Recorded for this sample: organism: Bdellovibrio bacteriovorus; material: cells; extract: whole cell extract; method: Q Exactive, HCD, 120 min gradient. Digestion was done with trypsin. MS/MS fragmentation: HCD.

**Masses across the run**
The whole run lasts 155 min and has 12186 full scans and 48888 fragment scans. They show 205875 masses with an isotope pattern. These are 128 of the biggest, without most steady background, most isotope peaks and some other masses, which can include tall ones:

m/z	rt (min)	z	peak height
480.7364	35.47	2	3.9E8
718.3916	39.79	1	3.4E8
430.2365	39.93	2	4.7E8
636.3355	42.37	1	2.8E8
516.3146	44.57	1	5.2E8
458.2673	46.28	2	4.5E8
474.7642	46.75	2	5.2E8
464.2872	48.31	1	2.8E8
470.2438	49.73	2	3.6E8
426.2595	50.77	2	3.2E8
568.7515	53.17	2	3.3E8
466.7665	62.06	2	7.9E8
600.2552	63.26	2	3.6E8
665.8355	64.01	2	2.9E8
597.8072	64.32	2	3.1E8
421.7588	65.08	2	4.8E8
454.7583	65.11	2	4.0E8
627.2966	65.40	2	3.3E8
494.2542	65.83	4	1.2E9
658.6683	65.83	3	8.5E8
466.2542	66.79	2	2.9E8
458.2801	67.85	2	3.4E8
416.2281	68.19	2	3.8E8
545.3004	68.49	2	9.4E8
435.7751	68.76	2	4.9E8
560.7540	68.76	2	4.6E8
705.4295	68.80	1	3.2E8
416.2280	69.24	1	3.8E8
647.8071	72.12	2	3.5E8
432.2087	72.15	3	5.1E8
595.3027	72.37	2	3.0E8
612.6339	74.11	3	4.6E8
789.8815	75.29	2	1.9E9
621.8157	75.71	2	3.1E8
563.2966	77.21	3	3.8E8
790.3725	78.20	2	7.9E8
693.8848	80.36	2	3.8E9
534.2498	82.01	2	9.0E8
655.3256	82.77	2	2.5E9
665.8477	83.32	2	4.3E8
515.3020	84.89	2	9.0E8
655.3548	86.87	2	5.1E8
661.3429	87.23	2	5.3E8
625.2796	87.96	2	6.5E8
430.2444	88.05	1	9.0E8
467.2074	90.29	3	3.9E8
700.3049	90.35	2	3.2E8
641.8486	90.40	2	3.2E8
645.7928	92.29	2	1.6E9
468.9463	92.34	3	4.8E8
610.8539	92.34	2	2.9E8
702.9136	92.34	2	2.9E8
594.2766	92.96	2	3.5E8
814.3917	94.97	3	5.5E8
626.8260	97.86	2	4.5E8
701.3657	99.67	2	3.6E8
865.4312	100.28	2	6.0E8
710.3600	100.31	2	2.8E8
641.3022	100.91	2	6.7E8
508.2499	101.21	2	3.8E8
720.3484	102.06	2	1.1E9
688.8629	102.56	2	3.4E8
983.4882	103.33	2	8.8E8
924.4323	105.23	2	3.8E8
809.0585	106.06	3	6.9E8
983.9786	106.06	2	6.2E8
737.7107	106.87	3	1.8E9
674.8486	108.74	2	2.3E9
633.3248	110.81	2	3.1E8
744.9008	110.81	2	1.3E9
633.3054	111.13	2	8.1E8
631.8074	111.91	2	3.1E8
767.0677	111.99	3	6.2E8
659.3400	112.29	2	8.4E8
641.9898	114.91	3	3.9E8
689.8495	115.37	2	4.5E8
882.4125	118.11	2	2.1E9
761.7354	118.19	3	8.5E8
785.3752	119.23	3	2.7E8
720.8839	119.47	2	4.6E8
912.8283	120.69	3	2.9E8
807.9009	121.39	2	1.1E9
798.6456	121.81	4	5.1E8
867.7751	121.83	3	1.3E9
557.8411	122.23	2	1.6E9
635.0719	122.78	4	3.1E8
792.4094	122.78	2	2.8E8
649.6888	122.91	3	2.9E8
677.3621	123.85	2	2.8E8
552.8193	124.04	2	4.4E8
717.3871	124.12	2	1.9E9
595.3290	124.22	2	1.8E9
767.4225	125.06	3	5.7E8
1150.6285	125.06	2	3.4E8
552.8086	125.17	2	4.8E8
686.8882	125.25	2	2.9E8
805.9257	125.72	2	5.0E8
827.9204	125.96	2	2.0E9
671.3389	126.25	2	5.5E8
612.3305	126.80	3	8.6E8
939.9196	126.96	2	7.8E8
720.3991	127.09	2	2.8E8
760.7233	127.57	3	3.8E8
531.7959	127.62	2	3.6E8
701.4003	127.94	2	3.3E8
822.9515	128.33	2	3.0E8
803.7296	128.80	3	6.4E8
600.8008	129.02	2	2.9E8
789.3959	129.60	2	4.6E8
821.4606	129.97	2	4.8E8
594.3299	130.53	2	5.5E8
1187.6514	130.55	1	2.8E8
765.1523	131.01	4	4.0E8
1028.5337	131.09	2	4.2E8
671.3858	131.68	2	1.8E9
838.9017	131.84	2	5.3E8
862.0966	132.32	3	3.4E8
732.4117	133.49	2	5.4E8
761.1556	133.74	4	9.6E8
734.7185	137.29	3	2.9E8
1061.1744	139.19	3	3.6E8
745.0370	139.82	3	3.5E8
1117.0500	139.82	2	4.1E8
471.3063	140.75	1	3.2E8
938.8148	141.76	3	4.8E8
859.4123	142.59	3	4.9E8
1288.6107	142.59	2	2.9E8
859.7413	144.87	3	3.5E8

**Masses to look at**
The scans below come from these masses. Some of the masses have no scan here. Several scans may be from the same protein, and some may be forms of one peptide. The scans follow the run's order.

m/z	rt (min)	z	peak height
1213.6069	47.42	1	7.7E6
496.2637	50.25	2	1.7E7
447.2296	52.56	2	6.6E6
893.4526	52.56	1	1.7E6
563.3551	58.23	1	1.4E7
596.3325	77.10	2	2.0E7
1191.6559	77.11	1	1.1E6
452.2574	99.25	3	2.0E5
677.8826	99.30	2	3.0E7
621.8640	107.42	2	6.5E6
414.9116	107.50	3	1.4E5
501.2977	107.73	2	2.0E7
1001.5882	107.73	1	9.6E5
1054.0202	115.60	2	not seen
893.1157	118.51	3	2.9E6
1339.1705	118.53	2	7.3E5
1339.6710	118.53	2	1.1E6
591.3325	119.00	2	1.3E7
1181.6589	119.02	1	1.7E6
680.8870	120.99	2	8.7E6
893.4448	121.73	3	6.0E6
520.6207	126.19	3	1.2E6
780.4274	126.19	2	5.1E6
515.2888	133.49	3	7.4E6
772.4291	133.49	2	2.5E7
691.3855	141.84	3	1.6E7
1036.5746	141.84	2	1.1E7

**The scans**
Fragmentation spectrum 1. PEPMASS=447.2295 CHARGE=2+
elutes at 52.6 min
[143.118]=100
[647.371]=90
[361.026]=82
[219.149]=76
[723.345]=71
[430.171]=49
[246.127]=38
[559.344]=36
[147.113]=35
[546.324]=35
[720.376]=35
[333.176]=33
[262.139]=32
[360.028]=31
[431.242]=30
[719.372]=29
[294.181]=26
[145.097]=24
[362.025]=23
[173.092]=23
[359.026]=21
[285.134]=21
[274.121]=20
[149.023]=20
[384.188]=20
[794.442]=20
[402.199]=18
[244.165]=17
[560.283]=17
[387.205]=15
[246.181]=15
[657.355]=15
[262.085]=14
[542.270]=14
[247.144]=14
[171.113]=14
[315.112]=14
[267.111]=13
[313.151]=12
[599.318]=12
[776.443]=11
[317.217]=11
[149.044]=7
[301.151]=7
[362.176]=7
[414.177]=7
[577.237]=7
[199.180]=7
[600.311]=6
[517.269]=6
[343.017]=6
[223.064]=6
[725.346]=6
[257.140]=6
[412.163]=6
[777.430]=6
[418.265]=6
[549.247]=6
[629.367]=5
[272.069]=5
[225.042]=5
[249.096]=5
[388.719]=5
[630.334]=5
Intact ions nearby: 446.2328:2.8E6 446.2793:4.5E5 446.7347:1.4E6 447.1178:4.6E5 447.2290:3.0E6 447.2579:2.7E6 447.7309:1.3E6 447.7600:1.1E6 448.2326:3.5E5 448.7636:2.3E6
ID: GLYEHFK
Match confidence: fairly confident
Alternatives: n/a
Matched peaks: a2 (143.118), y5 (723.345), internal YEH (430.171), y1 (147.113), y3 (431.242), y2 (294.181), y4 (560.283), y4-H2O (542.270), b2 (171.113), y5^2 (362.176), internal EHF (414.177), internal YEHF (577.237), internal YEH-H2O (412.163)

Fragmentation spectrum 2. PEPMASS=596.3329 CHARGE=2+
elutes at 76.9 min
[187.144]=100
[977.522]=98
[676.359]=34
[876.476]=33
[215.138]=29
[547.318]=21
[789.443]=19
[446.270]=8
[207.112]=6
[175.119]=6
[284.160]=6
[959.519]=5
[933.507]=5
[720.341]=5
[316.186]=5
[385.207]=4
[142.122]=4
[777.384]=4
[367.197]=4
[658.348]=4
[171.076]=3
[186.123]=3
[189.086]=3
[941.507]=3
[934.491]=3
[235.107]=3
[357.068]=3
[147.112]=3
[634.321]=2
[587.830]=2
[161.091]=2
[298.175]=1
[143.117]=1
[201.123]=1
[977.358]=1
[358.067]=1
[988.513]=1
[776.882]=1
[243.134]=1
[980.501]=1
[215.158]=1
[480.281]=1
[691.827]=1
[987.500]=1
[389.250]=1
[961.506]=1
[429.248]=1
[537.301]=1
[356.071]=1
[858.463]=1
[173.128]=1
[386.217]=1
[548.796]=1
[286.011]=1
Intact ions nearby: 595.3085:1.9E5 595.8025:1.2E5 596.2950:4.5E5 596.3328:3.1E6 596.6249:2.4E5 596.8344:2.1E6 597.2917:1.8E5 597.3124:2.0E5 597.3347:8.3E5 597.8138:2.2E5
ID: TITSLETGTIR
Match confidence: confident
Alternatives: n/a
Matched peaks: a2 (187.144), y9 (977.522), y6 (676.359), y8 (876.476), b2 (215.138), y5 (547.318), y7 (789.443), y4 (446.270), y1 (175.119), y9-H2O (959.519), b3 (316.186), b4-H2O (385.207), y6-H2O (658.348), internal TS-H2O (171.076), internal TS (189.086), internal TS-CO (161.091), b3-H2O (298.175), internal SL (201.123), internal LE (243.134), y3 (389.250), y4-NH3 (429.248), y8-H2O (858.463), internal SL-CO (173.128), y7-H2O^2 (386.217)

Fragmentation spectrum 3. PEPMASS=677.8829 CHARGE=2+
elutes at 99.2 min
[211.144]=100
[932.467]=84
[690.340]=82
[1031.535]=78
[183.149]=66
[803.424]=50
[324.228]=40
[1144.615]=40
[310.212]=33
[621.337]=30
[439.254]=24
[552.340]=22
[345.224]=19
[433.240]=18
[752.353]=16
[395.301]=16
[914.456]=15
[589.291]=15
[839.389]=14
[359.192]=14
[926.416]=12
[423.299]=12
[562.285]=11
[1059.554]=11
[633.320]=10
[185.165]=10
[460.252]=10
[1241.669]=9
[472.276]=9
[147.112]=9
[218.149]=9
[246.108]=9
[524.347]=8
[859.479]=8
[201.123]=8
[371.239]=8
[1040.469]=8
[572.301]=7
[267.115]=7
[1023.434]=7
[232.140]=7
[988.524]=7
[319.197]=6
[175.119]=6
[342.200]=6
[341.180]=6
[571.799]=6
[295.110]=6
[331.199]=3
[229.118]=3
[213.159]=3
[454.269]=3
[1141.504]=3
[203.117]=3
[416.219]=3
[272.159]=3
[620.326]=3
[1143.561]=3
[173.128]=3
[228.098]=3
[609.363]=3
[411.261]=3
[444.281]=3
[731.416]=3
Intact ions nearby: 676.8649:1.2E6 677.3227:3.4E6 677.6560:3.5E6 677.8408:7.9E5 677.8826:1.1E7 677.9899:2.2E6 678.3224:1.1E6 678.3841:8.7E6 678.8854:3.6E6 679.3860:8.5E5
ID: LPLVELGAENTAK
Match confidence: confident
Alternatives: n/a
Matched peaks: b2 (211.144), y9 (932.467), y7 (690.340), y10 (1031.535), a2 (183.149), y8 (803.424), b3 (324.228), y11 (1144.615), internal PLV (310.212), y12^2 (621.337), internal PLVE (439.254), b5 (552.340), y4 (433.240), a4 (395.301), y9-H2O (914.456), b4 (423.299), y5 (562.285), y6 (633.320), internal LV-CO (185.165), y12 (1241.669), y1 (147.112), y2 (218.149), a5 (524.347), y2-NH3 (201.123), y3 (319.197), internal LVE (342.200), internal VE (229.118), internal LV (213.159), internal PLVELG (609.363)
Likely interfering peptide: ISSALIGSC[+57.0215]TNSSYEDIGR (3+), giving y1 (175.119), y2 (232.140), y3 (345.224), b4 (359.192), y4 (460.252), b5 (472.276), y5 (589.291), y6 (752.353), y7 (839.389), y8 (926.416), y9 (1040.469), y10 (1141.504)

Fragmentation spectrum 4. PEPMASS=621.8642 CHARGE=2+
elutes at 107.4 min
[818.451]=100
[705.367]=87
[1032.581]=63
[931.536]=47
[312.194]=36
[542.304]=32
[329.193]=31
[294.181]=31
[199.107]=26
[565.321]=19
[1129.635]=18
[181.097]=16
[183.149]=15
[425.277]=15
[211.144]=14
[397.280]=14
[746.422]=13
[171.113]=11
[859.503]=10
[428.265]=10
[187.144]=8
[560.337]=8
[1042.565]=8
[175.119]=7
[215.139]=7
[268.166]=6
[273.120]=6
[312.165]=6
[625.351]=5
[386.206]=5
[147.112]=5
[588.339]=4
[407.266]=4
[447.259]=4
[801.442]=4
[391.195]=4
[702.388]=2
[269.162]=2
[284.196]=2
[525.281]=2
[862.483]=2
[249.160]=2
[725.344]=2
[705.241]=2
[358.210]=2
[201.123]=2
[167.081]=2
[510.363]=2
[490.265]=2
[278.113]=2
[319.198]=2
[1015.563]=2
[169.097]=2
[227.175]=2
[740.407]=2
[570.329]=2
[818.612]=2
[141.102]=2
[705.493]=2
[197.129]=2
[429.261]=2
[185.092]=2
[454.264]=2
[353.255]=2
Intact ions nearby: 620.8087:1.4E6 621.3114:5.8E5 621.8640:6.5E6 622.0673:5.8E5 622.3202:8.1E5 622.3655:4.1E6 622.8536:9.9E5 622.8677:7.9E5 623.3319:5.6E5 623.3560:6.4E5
ID: IPTILYNVPGR
Match confidence: fairly confident
Alternatives: n/a
Matched peaks: y7 (818.451), y6 (705.367), y9 (1032.581), y8 (931.536), b3 (312.194), y5 (542.304), y3 (329.193), b3-H2O (294.181), internal PT (199.107), y10^2 (565.321), y10 (1129.635), internal PT-H2O (181.097), a2 (183.149), b4 (425.277), b2 (211.144), a4 (397.280), internal PT-CO (171.113), y4 (428.265), internal TI-CO (187.144), y1 (175.119), internal TI (215.139), y3-NH3 (312.165), internal PTILY (588.339), b4-H2O (407.266), internal LYN (391.195), a3 (284.196), y5-NH3 (525.281), internal LYNV (490.265), internal YN (278.113), y9-NH3 (1015.563), internal IL (227.175), internal VP (197.129)
Likely interfering peptide: ASNLIWLQATK (2+), giving y1 (147.112), b3 (273.120), y3 (319.198), b4 (386.206), y4 (447.259), y5 (560.337), y6 (746.422), y7 (859.503)

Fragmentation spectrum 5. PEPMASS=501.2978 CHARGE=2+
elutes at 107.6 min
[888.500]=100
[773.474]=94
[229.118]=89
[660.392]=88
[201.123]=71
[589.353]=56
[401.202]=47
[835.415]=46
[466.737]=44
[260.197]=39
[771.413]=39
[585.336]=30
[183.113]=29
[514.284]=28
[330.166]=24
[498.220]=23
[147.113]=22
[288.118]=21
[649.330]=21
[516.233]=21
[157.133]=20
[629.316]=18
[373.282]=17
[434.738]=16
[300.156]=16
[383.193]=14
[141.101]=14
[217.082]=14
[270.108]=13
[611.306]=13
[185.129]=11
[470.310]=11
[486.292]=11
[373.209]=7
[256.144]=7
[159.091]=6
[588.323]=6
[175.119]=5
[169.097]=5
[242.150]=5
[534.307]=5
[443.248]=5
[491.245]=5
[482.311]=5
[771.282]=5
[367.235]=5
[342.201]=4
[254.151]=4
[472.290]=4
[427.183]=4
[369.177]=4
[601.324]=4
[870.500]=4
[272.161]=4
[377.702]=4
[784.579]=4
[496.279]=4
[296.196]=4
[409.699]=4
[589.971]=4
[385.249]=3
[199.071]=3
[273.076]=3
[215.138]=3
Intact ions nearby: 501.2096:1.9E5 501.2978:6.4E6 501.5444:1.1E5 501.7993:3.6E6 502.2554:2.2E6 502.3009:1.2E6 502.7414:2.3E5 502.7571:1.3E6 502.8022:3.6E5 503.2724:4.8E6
ID: IDLASEIIK
Match confidence: confident
Alternatives: n/a
Matched peaks: y8 (888.500), y7 (773.474), b2 (229.118), y6 (660.392), a2 (201.123), y5 (589.353), internal LASE (401.202), y2 (260.197), internal SEI (330.166), y1 (147.113), internal ASE (288.118), internal LA-CO (157.133), b6 (629.316), y3 (373.282), internal DLA (300.156), internal SE (217.082), internal ASE-H2O (270.108), b6-H2O (611.306), internal LA (185.129), internal SEII (443.248), b3 (342.201), internal LAS-H2O (254.151), y8-H2O (870.500), internal LAS (272.161), internal SE-H2O (199.071)

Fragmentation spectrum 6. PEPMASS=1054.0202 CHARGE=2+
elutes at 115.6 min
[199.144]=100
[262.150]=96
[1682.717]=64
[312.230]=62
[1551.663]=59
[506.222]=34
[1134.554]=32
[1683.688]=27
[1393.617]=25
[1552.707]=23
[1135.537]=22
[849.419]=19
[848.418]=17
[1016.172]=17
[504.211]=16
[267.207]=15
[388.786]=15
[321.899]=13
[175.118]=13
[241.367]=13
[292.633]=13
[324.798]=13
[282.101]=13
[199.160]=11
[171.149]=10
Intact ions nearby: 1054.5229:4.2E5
ID: VVLIMGTGSN[+0.9840]NTAQTIEDSR
Match confidence: leaning
Alternatives: VVLIMGTGSNN[+0.9840]TAQTIEDSR [doubtful]
Positional isomers that this scan does not fully resolve.
Matched peaks, assuming the first: b2 (199.144), y2 (262.150), y16 (1682.717), b3 (312.230), y15 (1551.663), y4 (506.222), y10 (1134.554), y13 (1393.617), y7+i (849.419), y7 (848.418), y1 (175.118), a2 (171.149)

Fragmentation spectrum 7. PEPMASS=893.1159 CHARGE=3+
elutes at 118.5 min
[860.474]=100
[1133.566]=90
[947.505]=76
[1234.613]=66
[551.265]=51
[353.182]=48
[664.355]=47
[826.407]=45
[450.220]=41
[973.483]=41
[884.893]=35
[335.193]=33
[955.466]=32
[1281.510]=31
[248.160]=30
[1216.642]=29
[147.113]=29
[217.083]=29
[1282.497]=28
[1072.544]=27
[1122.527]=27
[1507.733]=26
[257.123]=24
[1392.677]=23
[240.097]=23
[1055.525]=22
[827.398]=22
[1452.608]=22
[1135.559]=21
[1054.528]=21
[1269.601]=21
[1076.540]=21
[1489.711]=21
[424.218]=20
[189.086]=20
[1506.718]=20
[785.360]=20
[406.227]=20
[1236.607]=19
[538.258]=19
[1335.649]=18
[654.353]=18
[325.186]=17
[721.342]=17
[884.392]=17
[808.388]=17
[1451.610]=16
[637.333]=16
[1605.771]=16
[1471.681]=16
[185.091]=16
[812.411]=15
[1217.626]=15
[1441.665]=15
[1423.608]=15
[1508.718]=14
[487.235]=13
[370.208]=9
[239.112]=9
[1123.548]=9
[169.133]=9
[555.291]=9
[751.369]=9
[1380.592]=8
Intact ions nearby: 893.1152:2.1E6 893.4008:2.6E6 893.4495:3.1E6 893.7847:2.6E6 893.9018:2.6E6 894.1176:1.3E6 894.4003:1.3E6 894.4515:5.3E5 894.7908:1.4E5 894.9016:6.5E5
ID: QQLAGGVDGFVVNGTTGESPVLTSSEK
Match confidence: confident
Alternatives: n/a
Matched peaks: y8 (860.474), y11 (1133.566), y9 (947.505), y12 (1234.613), y5 (551.265), b3-NH3 (353.182), y6 (664.355), b9 (826.407), y4 (450.220), b10 (973.483), b10-H2O (955.466), y1 (147.113), internal ES (217.083), b11 (1072.544), y15+i (1507.733), b2 (257.123), y14 (1392.677), b2-NH3 (240.097), b11-NH3 (1055.525), b11-H2O (1054.528), y10 (1076.540), y15-NH3 (1489.711), b4-NH3 (424.218), internal TS (189.086), y15 (1506.718), b6-NH3 (538.258), y13 (1335.649), b7 (654.353), b9-H2O (808.388), b7-NH3 (637.333), y16 (1605.771), internal SP (185.091), b3 (370.208), b2-H2O (239.112), b6 (555.291), b8-H2O (751.369)

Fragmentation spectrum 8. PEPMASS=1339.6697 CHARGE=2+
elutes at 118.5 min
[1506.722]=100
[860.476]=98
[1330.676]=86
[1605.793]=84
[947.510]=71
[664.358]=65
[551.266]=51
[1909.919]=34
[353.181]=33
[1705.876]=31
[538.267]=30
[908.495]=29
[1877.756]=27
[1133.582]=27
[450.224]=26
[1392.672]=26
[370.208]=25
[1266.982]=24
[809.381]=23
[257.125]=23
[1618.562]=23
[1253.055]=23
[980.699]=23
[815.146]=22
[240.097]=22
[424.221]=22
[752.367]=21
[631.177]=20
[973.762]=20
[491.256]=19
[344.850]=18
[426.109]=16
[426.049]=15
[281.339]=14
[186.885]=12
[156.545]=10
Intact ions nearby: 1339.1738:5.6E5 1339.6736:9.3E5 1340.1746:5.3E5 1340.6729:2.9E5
ID: QQLAGGVDGFVVNGTTGESPVLTSSEK with an M+1 precursor
Match confidence: fairly confident
Alternatives: n/a
Matched peaks: y15 (1506.722), y8 (860.476), precursor-NH3^2 (1330.676), y16 (1605.793), y9 (947.510), y6 (664.358), y5 (551.266), b3-NH3 (353.181), b6-NH3 (538.267), y11 (1133.582), y4 (450.224), y14 (1392.672), b3 (370.208), b9-NH3 (809.381), b2 (257.125), b2-NH3 (240.097), b4-NH3 (424.221), b8-NH3 (752.367)

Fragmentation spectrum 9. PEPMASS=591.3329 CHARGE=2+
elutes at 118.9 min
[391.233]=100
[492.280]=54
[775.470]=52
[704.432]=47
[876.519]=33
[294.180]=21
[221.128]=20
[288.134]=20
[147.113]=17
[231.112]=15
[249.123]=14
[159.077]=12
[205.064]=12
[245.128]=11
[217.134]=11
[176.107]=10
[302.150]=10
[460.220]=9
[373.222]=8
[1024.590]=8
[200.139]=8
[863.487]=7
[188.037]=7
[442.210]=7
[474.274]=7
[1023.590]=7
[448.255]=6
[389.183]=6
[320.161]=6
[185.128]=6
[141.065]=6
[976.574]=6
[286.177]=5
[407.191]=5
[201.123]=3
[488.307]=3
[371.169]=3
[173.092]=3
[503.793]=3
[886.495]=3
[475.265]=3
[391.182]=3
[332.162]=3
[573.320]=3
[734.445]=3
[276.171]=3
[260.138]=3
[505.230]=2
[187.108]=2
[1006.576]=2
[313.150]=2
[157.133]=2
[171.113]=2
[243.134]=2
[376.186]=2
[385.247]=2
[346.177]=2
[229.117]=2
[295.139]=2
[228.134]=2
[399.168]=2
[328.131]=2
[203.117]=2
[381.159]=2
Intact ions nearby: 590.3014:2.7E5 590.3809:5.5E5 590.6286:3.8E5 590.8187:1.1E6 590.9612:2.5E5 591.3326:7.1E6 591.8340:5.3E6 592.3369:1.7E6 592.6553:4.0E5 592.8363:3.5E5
ID: GTFTALVTPFK
Match confidence: confident
Alternatives: n/a
Matched peaks: y3 (391.233), y4 (492.280), y7 (775.470), y6 (704.432), y8 (876.519), y2 (294.180), internal TF-CO (221.128), b3-H2O (288.134), y1 (147.113), internal TF-H2O (231.112), internal TF (249.123), b2 (159.077), internal PF (245.128), internal PF-CO (217.134), internal FTA-H2O (302.150), b5-H2O (460.220), y3-H2O (373.222), y9+i (1024.590), y4-H2O (474.274), y9 (1023.590), b4-H2O (389.183), internal FTA (320.161), internal AL (185.128), b2-H2O (141.065), internal TAL (286.177), b4 (407.191), internal VT (201.123), internal TA (173.092), y2-H2O (276.171), internal AL-CO (157.133), internal TALV (385.247), internal TPF (346.177)
Likely interfering peptide: GM[+15.9949]IEFVEVLK (2+), giving b2 (205.064), y4 (488.307), y6 (734.445), y7 (863.487), y8 (976.574)

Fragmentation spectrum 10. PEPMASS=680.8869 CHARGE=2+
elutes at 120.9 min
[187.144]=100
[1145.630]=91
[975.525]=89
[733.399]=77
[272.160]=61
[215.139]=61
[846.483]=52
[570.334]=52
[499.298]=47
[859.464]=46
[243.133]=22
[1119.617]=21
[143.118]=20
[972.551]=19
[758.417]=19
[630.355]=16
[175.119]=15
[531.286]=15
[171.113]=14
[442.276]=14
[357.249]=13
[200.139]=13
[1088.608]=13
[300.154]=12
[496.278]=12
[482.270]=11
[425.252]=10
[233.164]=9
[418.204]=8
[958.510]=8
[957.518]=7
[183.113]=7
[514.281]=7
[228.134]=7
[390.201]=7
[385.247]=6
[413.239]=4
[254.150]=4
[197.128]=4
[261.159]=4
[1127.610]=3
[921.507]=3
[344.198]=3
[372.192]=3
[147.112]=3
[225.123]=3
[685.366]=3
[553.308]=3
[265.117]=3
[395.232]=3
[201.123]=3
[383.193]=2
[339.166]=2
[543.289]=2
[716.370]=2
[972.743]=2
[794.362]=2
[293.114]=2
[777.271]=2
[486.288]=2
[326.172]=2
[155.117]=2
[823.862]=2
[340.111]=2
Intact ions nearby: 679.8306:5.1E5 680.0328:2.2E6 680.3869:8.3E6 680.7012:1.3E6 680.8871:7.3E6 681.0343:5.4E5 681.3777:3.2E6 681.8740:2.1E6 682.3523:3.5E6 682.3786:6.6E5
ID: TLGIELYAGPGLR with an M+1 precursor
Match confidence: confident
Alternatives: n/a
Matched peaks: a2 (187.144), y11 (1145.630), y9 (975.525), y7 (733.399), b3 (272.160), b2 (215.139), y8 (846.483), y6 (570.334), y5 (499.298), internal IE (243.133), internal LG-CO (143.118), y1 (175.119), internal LG (171.113), y4 (442.276), a4 (357.249), y10 (1088.608), internal GIE (300.154), b5-H2O (496.278), y5-NH3 (482.270), y4-NH3 (425.252), y9-H2O (957.518), b4 (385.247), internal LGIE (413.239), b3-H2O (254.150), b2-H2O (197.128), y11-H2O (1127.610), internal IE-H2O (225.123), y6-NH3 (553.308), y7-NH3 (716.370)

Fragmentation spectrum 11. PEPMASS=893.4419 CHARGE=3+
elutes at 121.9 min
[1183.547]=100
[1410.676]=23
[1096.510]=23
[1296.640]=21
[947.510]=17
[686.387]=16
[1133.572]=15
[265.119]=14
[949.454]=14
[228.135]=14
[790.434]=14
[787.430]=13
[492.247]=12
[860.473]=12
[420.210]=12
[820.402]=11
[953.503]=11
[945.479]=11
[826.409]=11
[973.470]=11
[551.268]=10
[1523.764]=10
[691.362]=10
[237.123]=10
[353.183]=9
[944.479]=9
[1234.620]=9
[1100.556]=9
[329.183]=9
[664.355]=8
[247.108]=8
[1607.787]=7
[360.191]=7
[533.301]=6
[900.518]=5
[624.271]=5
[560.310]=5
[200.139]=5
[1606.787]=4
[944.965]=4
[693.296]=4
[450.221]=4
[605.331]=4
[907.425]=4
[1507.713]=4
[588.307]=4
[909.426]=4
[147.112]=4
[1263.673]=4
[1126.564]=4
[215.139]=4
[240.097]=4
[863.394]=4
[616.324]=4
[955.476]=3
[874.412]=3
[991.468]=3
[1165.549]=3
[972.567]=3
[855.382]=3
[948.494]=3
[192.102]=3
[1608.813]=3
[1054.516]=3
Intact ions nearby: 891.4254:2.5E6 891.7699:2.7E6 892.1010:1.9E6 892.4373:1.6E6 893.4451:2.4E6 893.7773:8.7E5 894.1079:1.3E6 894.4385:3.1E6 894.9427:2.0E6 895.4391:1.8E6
Against scan 7, this peptide measures about 0.98 Da heavier. Recurring here: that scan's y1, y4, y5, y6, y8, y9, y11 and y12. Moved by the same mass: that scan's y15 to 1507.713.
ID: QQLAGGVDGFVVN[+0.9840]GTTGESPVLTSSEK
Match confidence: fairly confident
Alternatives: n/a
Matched peaks: y9 (947.510), y11 (1133.572), y8 (860.473), a10 (945.479), b9 (826.409), b10 (973.470), y5 (551.268), b3-NH3 (353.183), y12 (1234.620), y6 (664.355), y16+i (1607.787), y16 (1606.787), y4 (450.221), y15 (1507.713), y1 (147.112), b2-NH3 (240.097), y19^2 (955.476)

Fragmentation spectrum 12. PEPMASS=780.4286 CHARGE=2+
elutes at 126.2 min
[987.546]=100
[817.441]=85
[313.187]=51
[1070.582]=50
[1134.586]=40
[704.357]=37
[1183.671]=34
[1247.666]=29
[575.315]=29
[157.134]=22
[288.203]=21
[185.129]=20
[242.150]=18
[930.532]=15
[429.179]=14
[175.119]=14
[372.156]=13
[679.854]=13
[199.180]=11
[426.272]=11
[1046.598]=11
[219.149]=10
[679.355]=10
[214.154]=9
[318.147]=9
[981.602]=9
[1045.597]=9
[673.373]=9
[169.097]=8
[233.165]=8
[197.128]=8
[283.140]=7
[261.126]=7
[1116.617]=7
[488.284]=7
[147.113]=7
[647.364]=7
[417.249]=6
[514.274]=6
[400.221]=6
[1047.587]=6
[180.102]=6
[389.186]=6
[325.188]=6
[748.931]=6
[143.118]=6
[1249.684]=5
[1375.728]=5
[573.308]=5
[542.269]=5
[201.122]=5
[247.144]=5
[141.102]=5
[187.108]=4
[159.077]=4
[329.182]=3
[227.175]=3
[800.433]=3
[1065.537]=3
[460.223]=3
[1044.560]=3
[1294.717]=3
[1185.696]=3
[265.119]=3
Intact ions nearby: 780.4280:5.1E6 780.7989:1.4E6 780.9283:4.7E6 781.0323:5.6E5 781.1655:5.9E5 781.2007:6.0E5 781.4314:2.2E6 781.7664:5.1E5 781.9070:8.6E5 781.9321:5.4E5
ID: ALQLM[+15.9949]GILESAELR
Match confidence: confident
Alternatives: n/a
Matched peaks: y9 (987.546), y7 (817.441), b3 (313.187), y10-CH4SO (1070.582), y10 (1134.586), y6 (704.357), y11-CH4SO (1183.671), y11 (1247.666), y5 (575.315), a2 (157.134), y2 (288.203), b2 (185.129), internal LQ (242.150), y8 (930.532), y1 (175.119), y12-NH3^2 (679.854), internal IL-CO (199.180), b4 (426.272), y12-H2O^2 (679.355), internal LQ-CO (214.154), internal LM[+15.9949]G (318.147), internal LM[+15.9949] (261.126), y4 (488.284), y3 (417.249), y3-NH3 (400.221), internal QLM[+15.9949] (389.186), y12 (1375.728), b5 (573.308), internal SA (159.077), internal IL (227.175)

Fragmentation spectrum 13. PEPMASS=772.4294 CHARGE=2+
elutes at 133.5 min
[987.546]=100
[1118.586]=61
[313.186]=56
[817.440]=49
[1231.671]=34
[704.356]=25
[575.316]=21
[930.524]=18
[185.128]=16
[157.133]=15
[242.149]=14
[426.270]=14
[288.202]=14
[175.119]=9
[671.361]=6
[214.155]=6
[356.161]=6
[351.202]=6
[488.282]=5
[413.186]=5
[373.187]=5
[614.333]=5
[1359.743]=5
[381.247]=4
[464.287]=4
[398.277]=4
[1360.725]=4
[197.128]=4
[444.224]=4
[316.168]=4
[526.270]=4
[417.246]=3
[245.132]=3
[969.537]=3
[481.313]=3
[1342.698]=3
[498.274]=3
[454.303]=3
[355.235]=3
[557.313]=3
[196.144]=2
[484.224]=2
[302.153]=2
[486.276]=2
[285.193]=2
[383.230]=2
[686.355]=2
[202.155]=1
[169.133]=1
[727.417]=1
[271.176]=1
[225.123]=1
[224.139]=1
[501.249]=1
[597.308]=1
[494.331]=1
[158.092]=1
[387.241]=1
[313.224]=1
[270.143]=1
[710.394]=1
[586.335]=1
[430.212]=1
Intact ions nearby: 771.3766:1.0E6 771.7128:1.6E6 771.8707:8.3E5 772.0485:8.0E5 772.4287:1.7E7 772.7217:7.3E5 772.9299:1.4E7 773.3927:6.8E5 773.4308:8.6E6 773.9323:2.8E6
Against scan 12, this peptide measures about 16.00 Da lighter. Shared peaks include scan 12's y2, y3, y4, y5, y6, y7, y8 and y9. Shifted by that mass: scan 12's b5 to 557.313, y10 to 1118.586, y11 to 1231.671.
ID: ALQLMGILESAELR
Match confidence: confident
Alternatives: n/a
Matched peaks: y9 (987.546), y10 (1118.586), b3 (313.186), y7 (817.440), y11 (1231.671), y6 (704.356), y5 (575.316), y8 (930.524), b2 (185.128), a2 (157.133), internal LQ (242.149), b4 (426.270), y2 (288.202), y1 (175.119), y12-H2O^2 (671.361), internal LQ-CO (214.155), y4 (488.282), internal QLM (373.187), b6 (614.333), a4 (398.277), y3 (417.246), internal LM (245.132), b9 (969.537), y12-NH3 (1342.698), internal LQL (355.235), b5 (557.313), internal LMG (302.153), internal LQLM (486.276), a3 (285.193), b7 (727.417), y2-NH3 (271.176), b6-NH3 (597.308), y1-NH3 (158.092), b7-NH3 (710.394), a6 (586.335), internal QLMG (430.212)

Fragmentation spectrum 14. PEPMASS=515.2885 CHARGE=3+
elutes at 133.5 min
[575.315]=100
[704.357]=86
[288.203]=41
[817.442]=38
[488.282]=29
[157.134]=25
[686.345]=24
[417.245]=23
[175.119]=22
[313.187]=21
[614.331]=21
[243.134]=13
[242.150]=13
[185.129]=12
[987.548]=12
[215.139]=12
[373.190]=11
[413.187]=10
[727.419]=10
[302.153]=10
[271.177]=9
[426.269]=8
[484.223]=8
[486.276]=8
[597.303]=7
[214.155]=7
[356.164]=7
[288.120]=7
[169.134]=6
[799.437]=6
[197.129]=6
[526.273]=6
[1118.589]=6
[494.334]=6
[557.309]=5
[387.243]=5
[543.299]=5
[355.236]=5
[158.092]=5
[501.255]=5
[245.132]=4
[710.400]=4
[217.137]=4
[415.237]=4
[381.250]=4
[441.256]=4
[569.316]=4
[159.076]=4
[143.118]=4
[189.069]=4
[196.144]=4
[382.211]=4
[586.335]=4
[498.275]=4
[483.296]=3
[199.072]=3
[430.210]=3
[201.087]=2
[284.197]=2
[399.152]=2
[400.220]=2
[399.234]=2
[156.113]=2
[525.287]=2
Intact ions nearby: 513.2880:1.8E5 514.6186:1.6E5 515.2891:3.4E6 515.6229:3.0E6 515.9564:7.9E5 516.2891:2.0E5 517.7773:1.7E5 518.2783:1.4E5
The same neutral mass as scan 13, at another charge and at about the same time. Recurring here: scan 13's y2, y3, y4, y5, y6, y7, y9 and y10.
ID: ALQLMGILESAELR
Match confidence: confident
Alternatives: n/a
Matched peaks: y5 (575.315), y6 (704.357), y2 (288.203), y7 (817.442), y4 (488.282), a2 (157.134), y6-H2O (686.345), y3 (417.245), y1 (175.119), b3 (313.187), b6 (614.331), internal LE (243.134), internal LQ (242.150), b2 (185.129), y9 (987.548), internal LE-CO (215.139), internal QLM (373.190), b7 (727.419), internal LMG (302.153), y2-NH3 (271.177), b4 (426.269), internal LQLM (486.276), b6-NH3 (597.303), internal LQ-CO (214.155), internal ESA (288.120), y7-H2O (799.437), y10 (1118.589), b5 (557.309), internal LQL (355.236), y1-NH3 (158.092), internal LM (245.132), internal LM-CO (217.137), internal LMGI (415.237), internal SA (159.076), internal MG (189.069), a6 (586.335), internal QLMG (430.210), internal AE (201.087), internal GIL (284.197), y3-NH3 (400.220), y3-H2O (399.234)

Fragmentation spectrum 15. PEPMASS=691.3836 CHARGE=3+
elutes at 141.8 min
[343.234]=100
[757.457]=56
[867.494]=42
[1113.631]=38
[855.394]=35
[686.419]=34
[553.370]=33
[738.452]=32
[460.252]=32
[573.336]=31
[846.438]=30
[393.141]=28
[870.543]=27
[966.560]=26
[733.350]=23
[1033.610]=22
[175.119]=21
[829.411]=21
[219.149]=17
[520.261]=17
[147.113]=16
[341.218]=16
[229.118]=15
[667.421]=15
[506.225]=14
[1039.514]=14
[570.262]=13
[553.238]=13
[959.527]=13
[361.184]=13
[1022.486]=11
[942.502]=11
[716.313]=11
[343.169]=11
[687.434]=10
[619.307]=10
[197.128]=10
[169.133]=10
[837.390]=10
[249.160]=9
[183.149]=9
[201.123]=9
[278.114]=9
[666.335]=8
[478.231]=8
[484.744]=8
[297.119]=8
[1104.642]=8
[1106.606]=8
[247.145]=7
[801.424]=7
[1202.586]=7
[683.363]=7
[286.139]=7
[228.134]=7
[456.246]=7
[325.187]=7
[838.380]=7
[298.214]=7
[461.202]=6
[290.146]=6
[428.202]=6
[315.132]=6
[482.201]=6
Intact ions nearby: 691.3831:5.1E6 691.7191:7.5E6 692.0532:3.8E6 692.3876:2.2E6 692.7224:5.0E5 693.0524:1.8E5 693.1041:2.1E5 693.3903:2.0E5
ID: YNDLINLLFVEANPIPVK
Match confidence: confident
Alternatives: n/a
Matched peaks: y3 (343.234), y8 (867.494), y10 (1113.631), y5 (553.370), y7 (738.452), b7 (846.438), b3 (393.141), y9 (966.560), b6 (733.350), b7-NH3 (829.411), internal FV-CO (219.149), y1 (147.113), internal LIN (341.218), internal DL (229.118), y6 (667.421), b4 (506.225), b8 (959.527), b8-NH3 (942.502), b5 (619.307), internal PV (197.128), internal PV-CO (169.133), internal DL-CO (201.123), b2 (278.114), a4 (478.231), internal EAN-H2O (297.119), internal FV (247.145), internal IN (228.134), internal NDLI (456.246), internal NPI (325.187), internal EAN (315.132)

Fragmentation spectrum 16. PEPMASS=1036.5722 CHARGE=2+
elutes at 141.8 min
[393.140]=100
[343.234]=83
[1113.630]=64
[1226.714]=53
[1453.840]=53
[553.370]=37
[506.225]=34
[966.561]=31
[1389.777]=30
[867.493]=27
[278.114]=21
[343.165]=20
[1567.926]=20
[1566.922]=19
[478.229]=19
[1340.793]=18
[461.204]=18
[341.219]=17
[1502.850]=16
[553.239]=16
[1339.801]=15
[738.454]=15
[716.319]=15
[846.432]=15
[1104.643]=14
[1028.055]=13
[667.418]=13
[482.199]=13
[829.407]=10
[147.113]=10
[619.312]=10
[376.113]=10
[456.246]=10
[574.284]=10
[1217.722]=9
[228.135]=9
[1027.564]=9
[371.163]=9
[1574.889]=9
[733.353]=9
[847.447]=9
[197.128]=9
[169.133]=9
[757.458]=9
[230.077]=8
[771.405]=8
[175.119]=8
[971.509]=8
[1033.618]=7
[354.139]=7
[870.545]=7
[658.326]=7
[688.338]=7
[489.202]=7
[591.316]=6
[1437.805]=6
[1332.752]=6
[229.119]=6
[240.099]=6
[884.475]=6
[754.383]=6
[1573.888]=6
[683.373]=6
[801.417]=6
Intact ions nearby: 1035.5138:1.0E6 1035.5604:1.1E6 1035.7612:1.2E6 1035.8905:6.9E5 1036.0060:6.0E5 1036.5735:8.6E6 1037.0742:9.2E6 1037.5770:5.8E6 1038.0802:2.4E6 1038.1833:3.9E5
The same neutral mass as scan 15, at another charge and at about the same time. The peaks in common include that scan's y1, y3, y5, y6, y7, y8, y9 and y10.
ID: YNDLINLLFVEANPIPVK
Match confidence: confident
Alternatives: n/a
Matched peaks: b3 (393.140), y3 (343.234), y10 (1113.630), y11 (1226.714), y13 (1453.840), y5 (553.370), b4 (506.225), y9 (966.561), y8 (867.493), b2 (278.114), y14+i (1567.926), y14 (1566.922), a4 (478.229), y12+i (1340.793), internal LIN (341.219), y12 (1339.801), y7 (738.454), b6-NH3 (716.319), b7 (846.432), precursor-NH3^2 (1028.055), y6 (667.418), b7-NH3 (829.407), y1 (147.113), b5 (619.312), b3-NH3 (376.113), internal NDLI (456.246), internal IN (228.135), precursor-H2O^2 (1027.564), b6 (733.353), internal PV (197.128), internal PV-CO (169.133), internal ND (230.077), b4-NH3 (489.202), a5 (591.316), internal DL (229.119)

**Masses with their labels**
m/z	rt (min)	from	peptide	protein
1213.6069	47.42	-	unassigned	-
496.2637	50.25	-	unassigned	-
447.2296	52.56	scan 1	GLYEHFK	dapA
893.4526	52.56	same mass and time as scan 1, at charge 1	GLYEHFK	dapA
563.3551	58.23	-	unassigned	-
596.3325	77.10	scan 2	TITSLETGTIR	dapA
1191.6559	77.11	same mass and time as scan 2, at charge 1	TITSLETGTIR	dapA
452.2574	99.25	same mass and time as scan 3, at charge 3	LPLVELGAENTAK	dapA
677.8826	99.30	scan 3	LPLVELGAENTAK	dapA
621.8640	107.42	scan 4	IPTILYNVPGR	dapA
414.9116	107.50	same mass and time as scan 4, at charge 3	IPTILYNVPGR	dapA
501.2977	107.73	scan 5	IDLASEIIK	dapA
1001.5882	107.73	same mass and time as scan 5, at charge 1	IDLASEIIK	dapA
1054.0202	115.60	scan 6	VVLIMGTGSN[+0.9840]NTAQTIEDSR (site uncertain)	dapA
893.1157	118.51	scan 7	QQLAGGVDGFVVNGTTGESPVLTSSEK	dapA
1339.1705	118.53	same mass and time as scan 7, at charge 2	QQLAGGVDGFVVNGTTGESPVLTSSEK	dapA
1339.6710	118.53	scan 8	QQLAGGVDGFVVNGTTGESPVLTSSEK with an M+1 precursor	dapA
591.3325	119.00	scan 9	GTFTALVTPFK	dapA
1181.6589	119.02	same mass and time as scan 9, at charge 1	GTFTALVTPFK	dapA
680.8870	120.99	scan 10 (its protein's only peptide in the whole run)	TLGIELYAGPGLR with an M+1 precursor	Outer membrane protein beta-barrel domain-containing protein (Q6MIV4) (rests on one peptide)
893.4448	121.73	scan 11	QQLAGGVDGFVVN[+0.9840]GTTGESPVLTSSEK	dapA
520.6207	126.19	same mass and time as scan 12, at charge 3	ALQLM[+15.9949]GILESAELR	dapA
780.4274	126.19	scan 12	ALQLM[+15.9949]GILESAELR	dapA
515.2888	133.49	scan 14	ALQLMGILESAELR	dapA
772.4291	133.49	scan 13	ALQLMGILESAELR	dapA
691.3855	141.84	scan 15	YNDLINLLFVEANPIPVK	dapA
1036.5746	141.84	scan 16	YNDLINLLFVEANPIPVK	dapA

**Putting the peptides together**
- Scans 1, 2, 3, 4, 5, 6, 7, 8, 9, 11, 12, 13, 14, 15 and 16: 10 peptides of 4-hydroxy-tetrahydrodipicolinate synthase (dapA, Q6MRM9). These scans cover residues 6-16, 31-57, 72-91, 115-121, 129-150, 168-176, 237-254 and 256-282 of its 293 residues.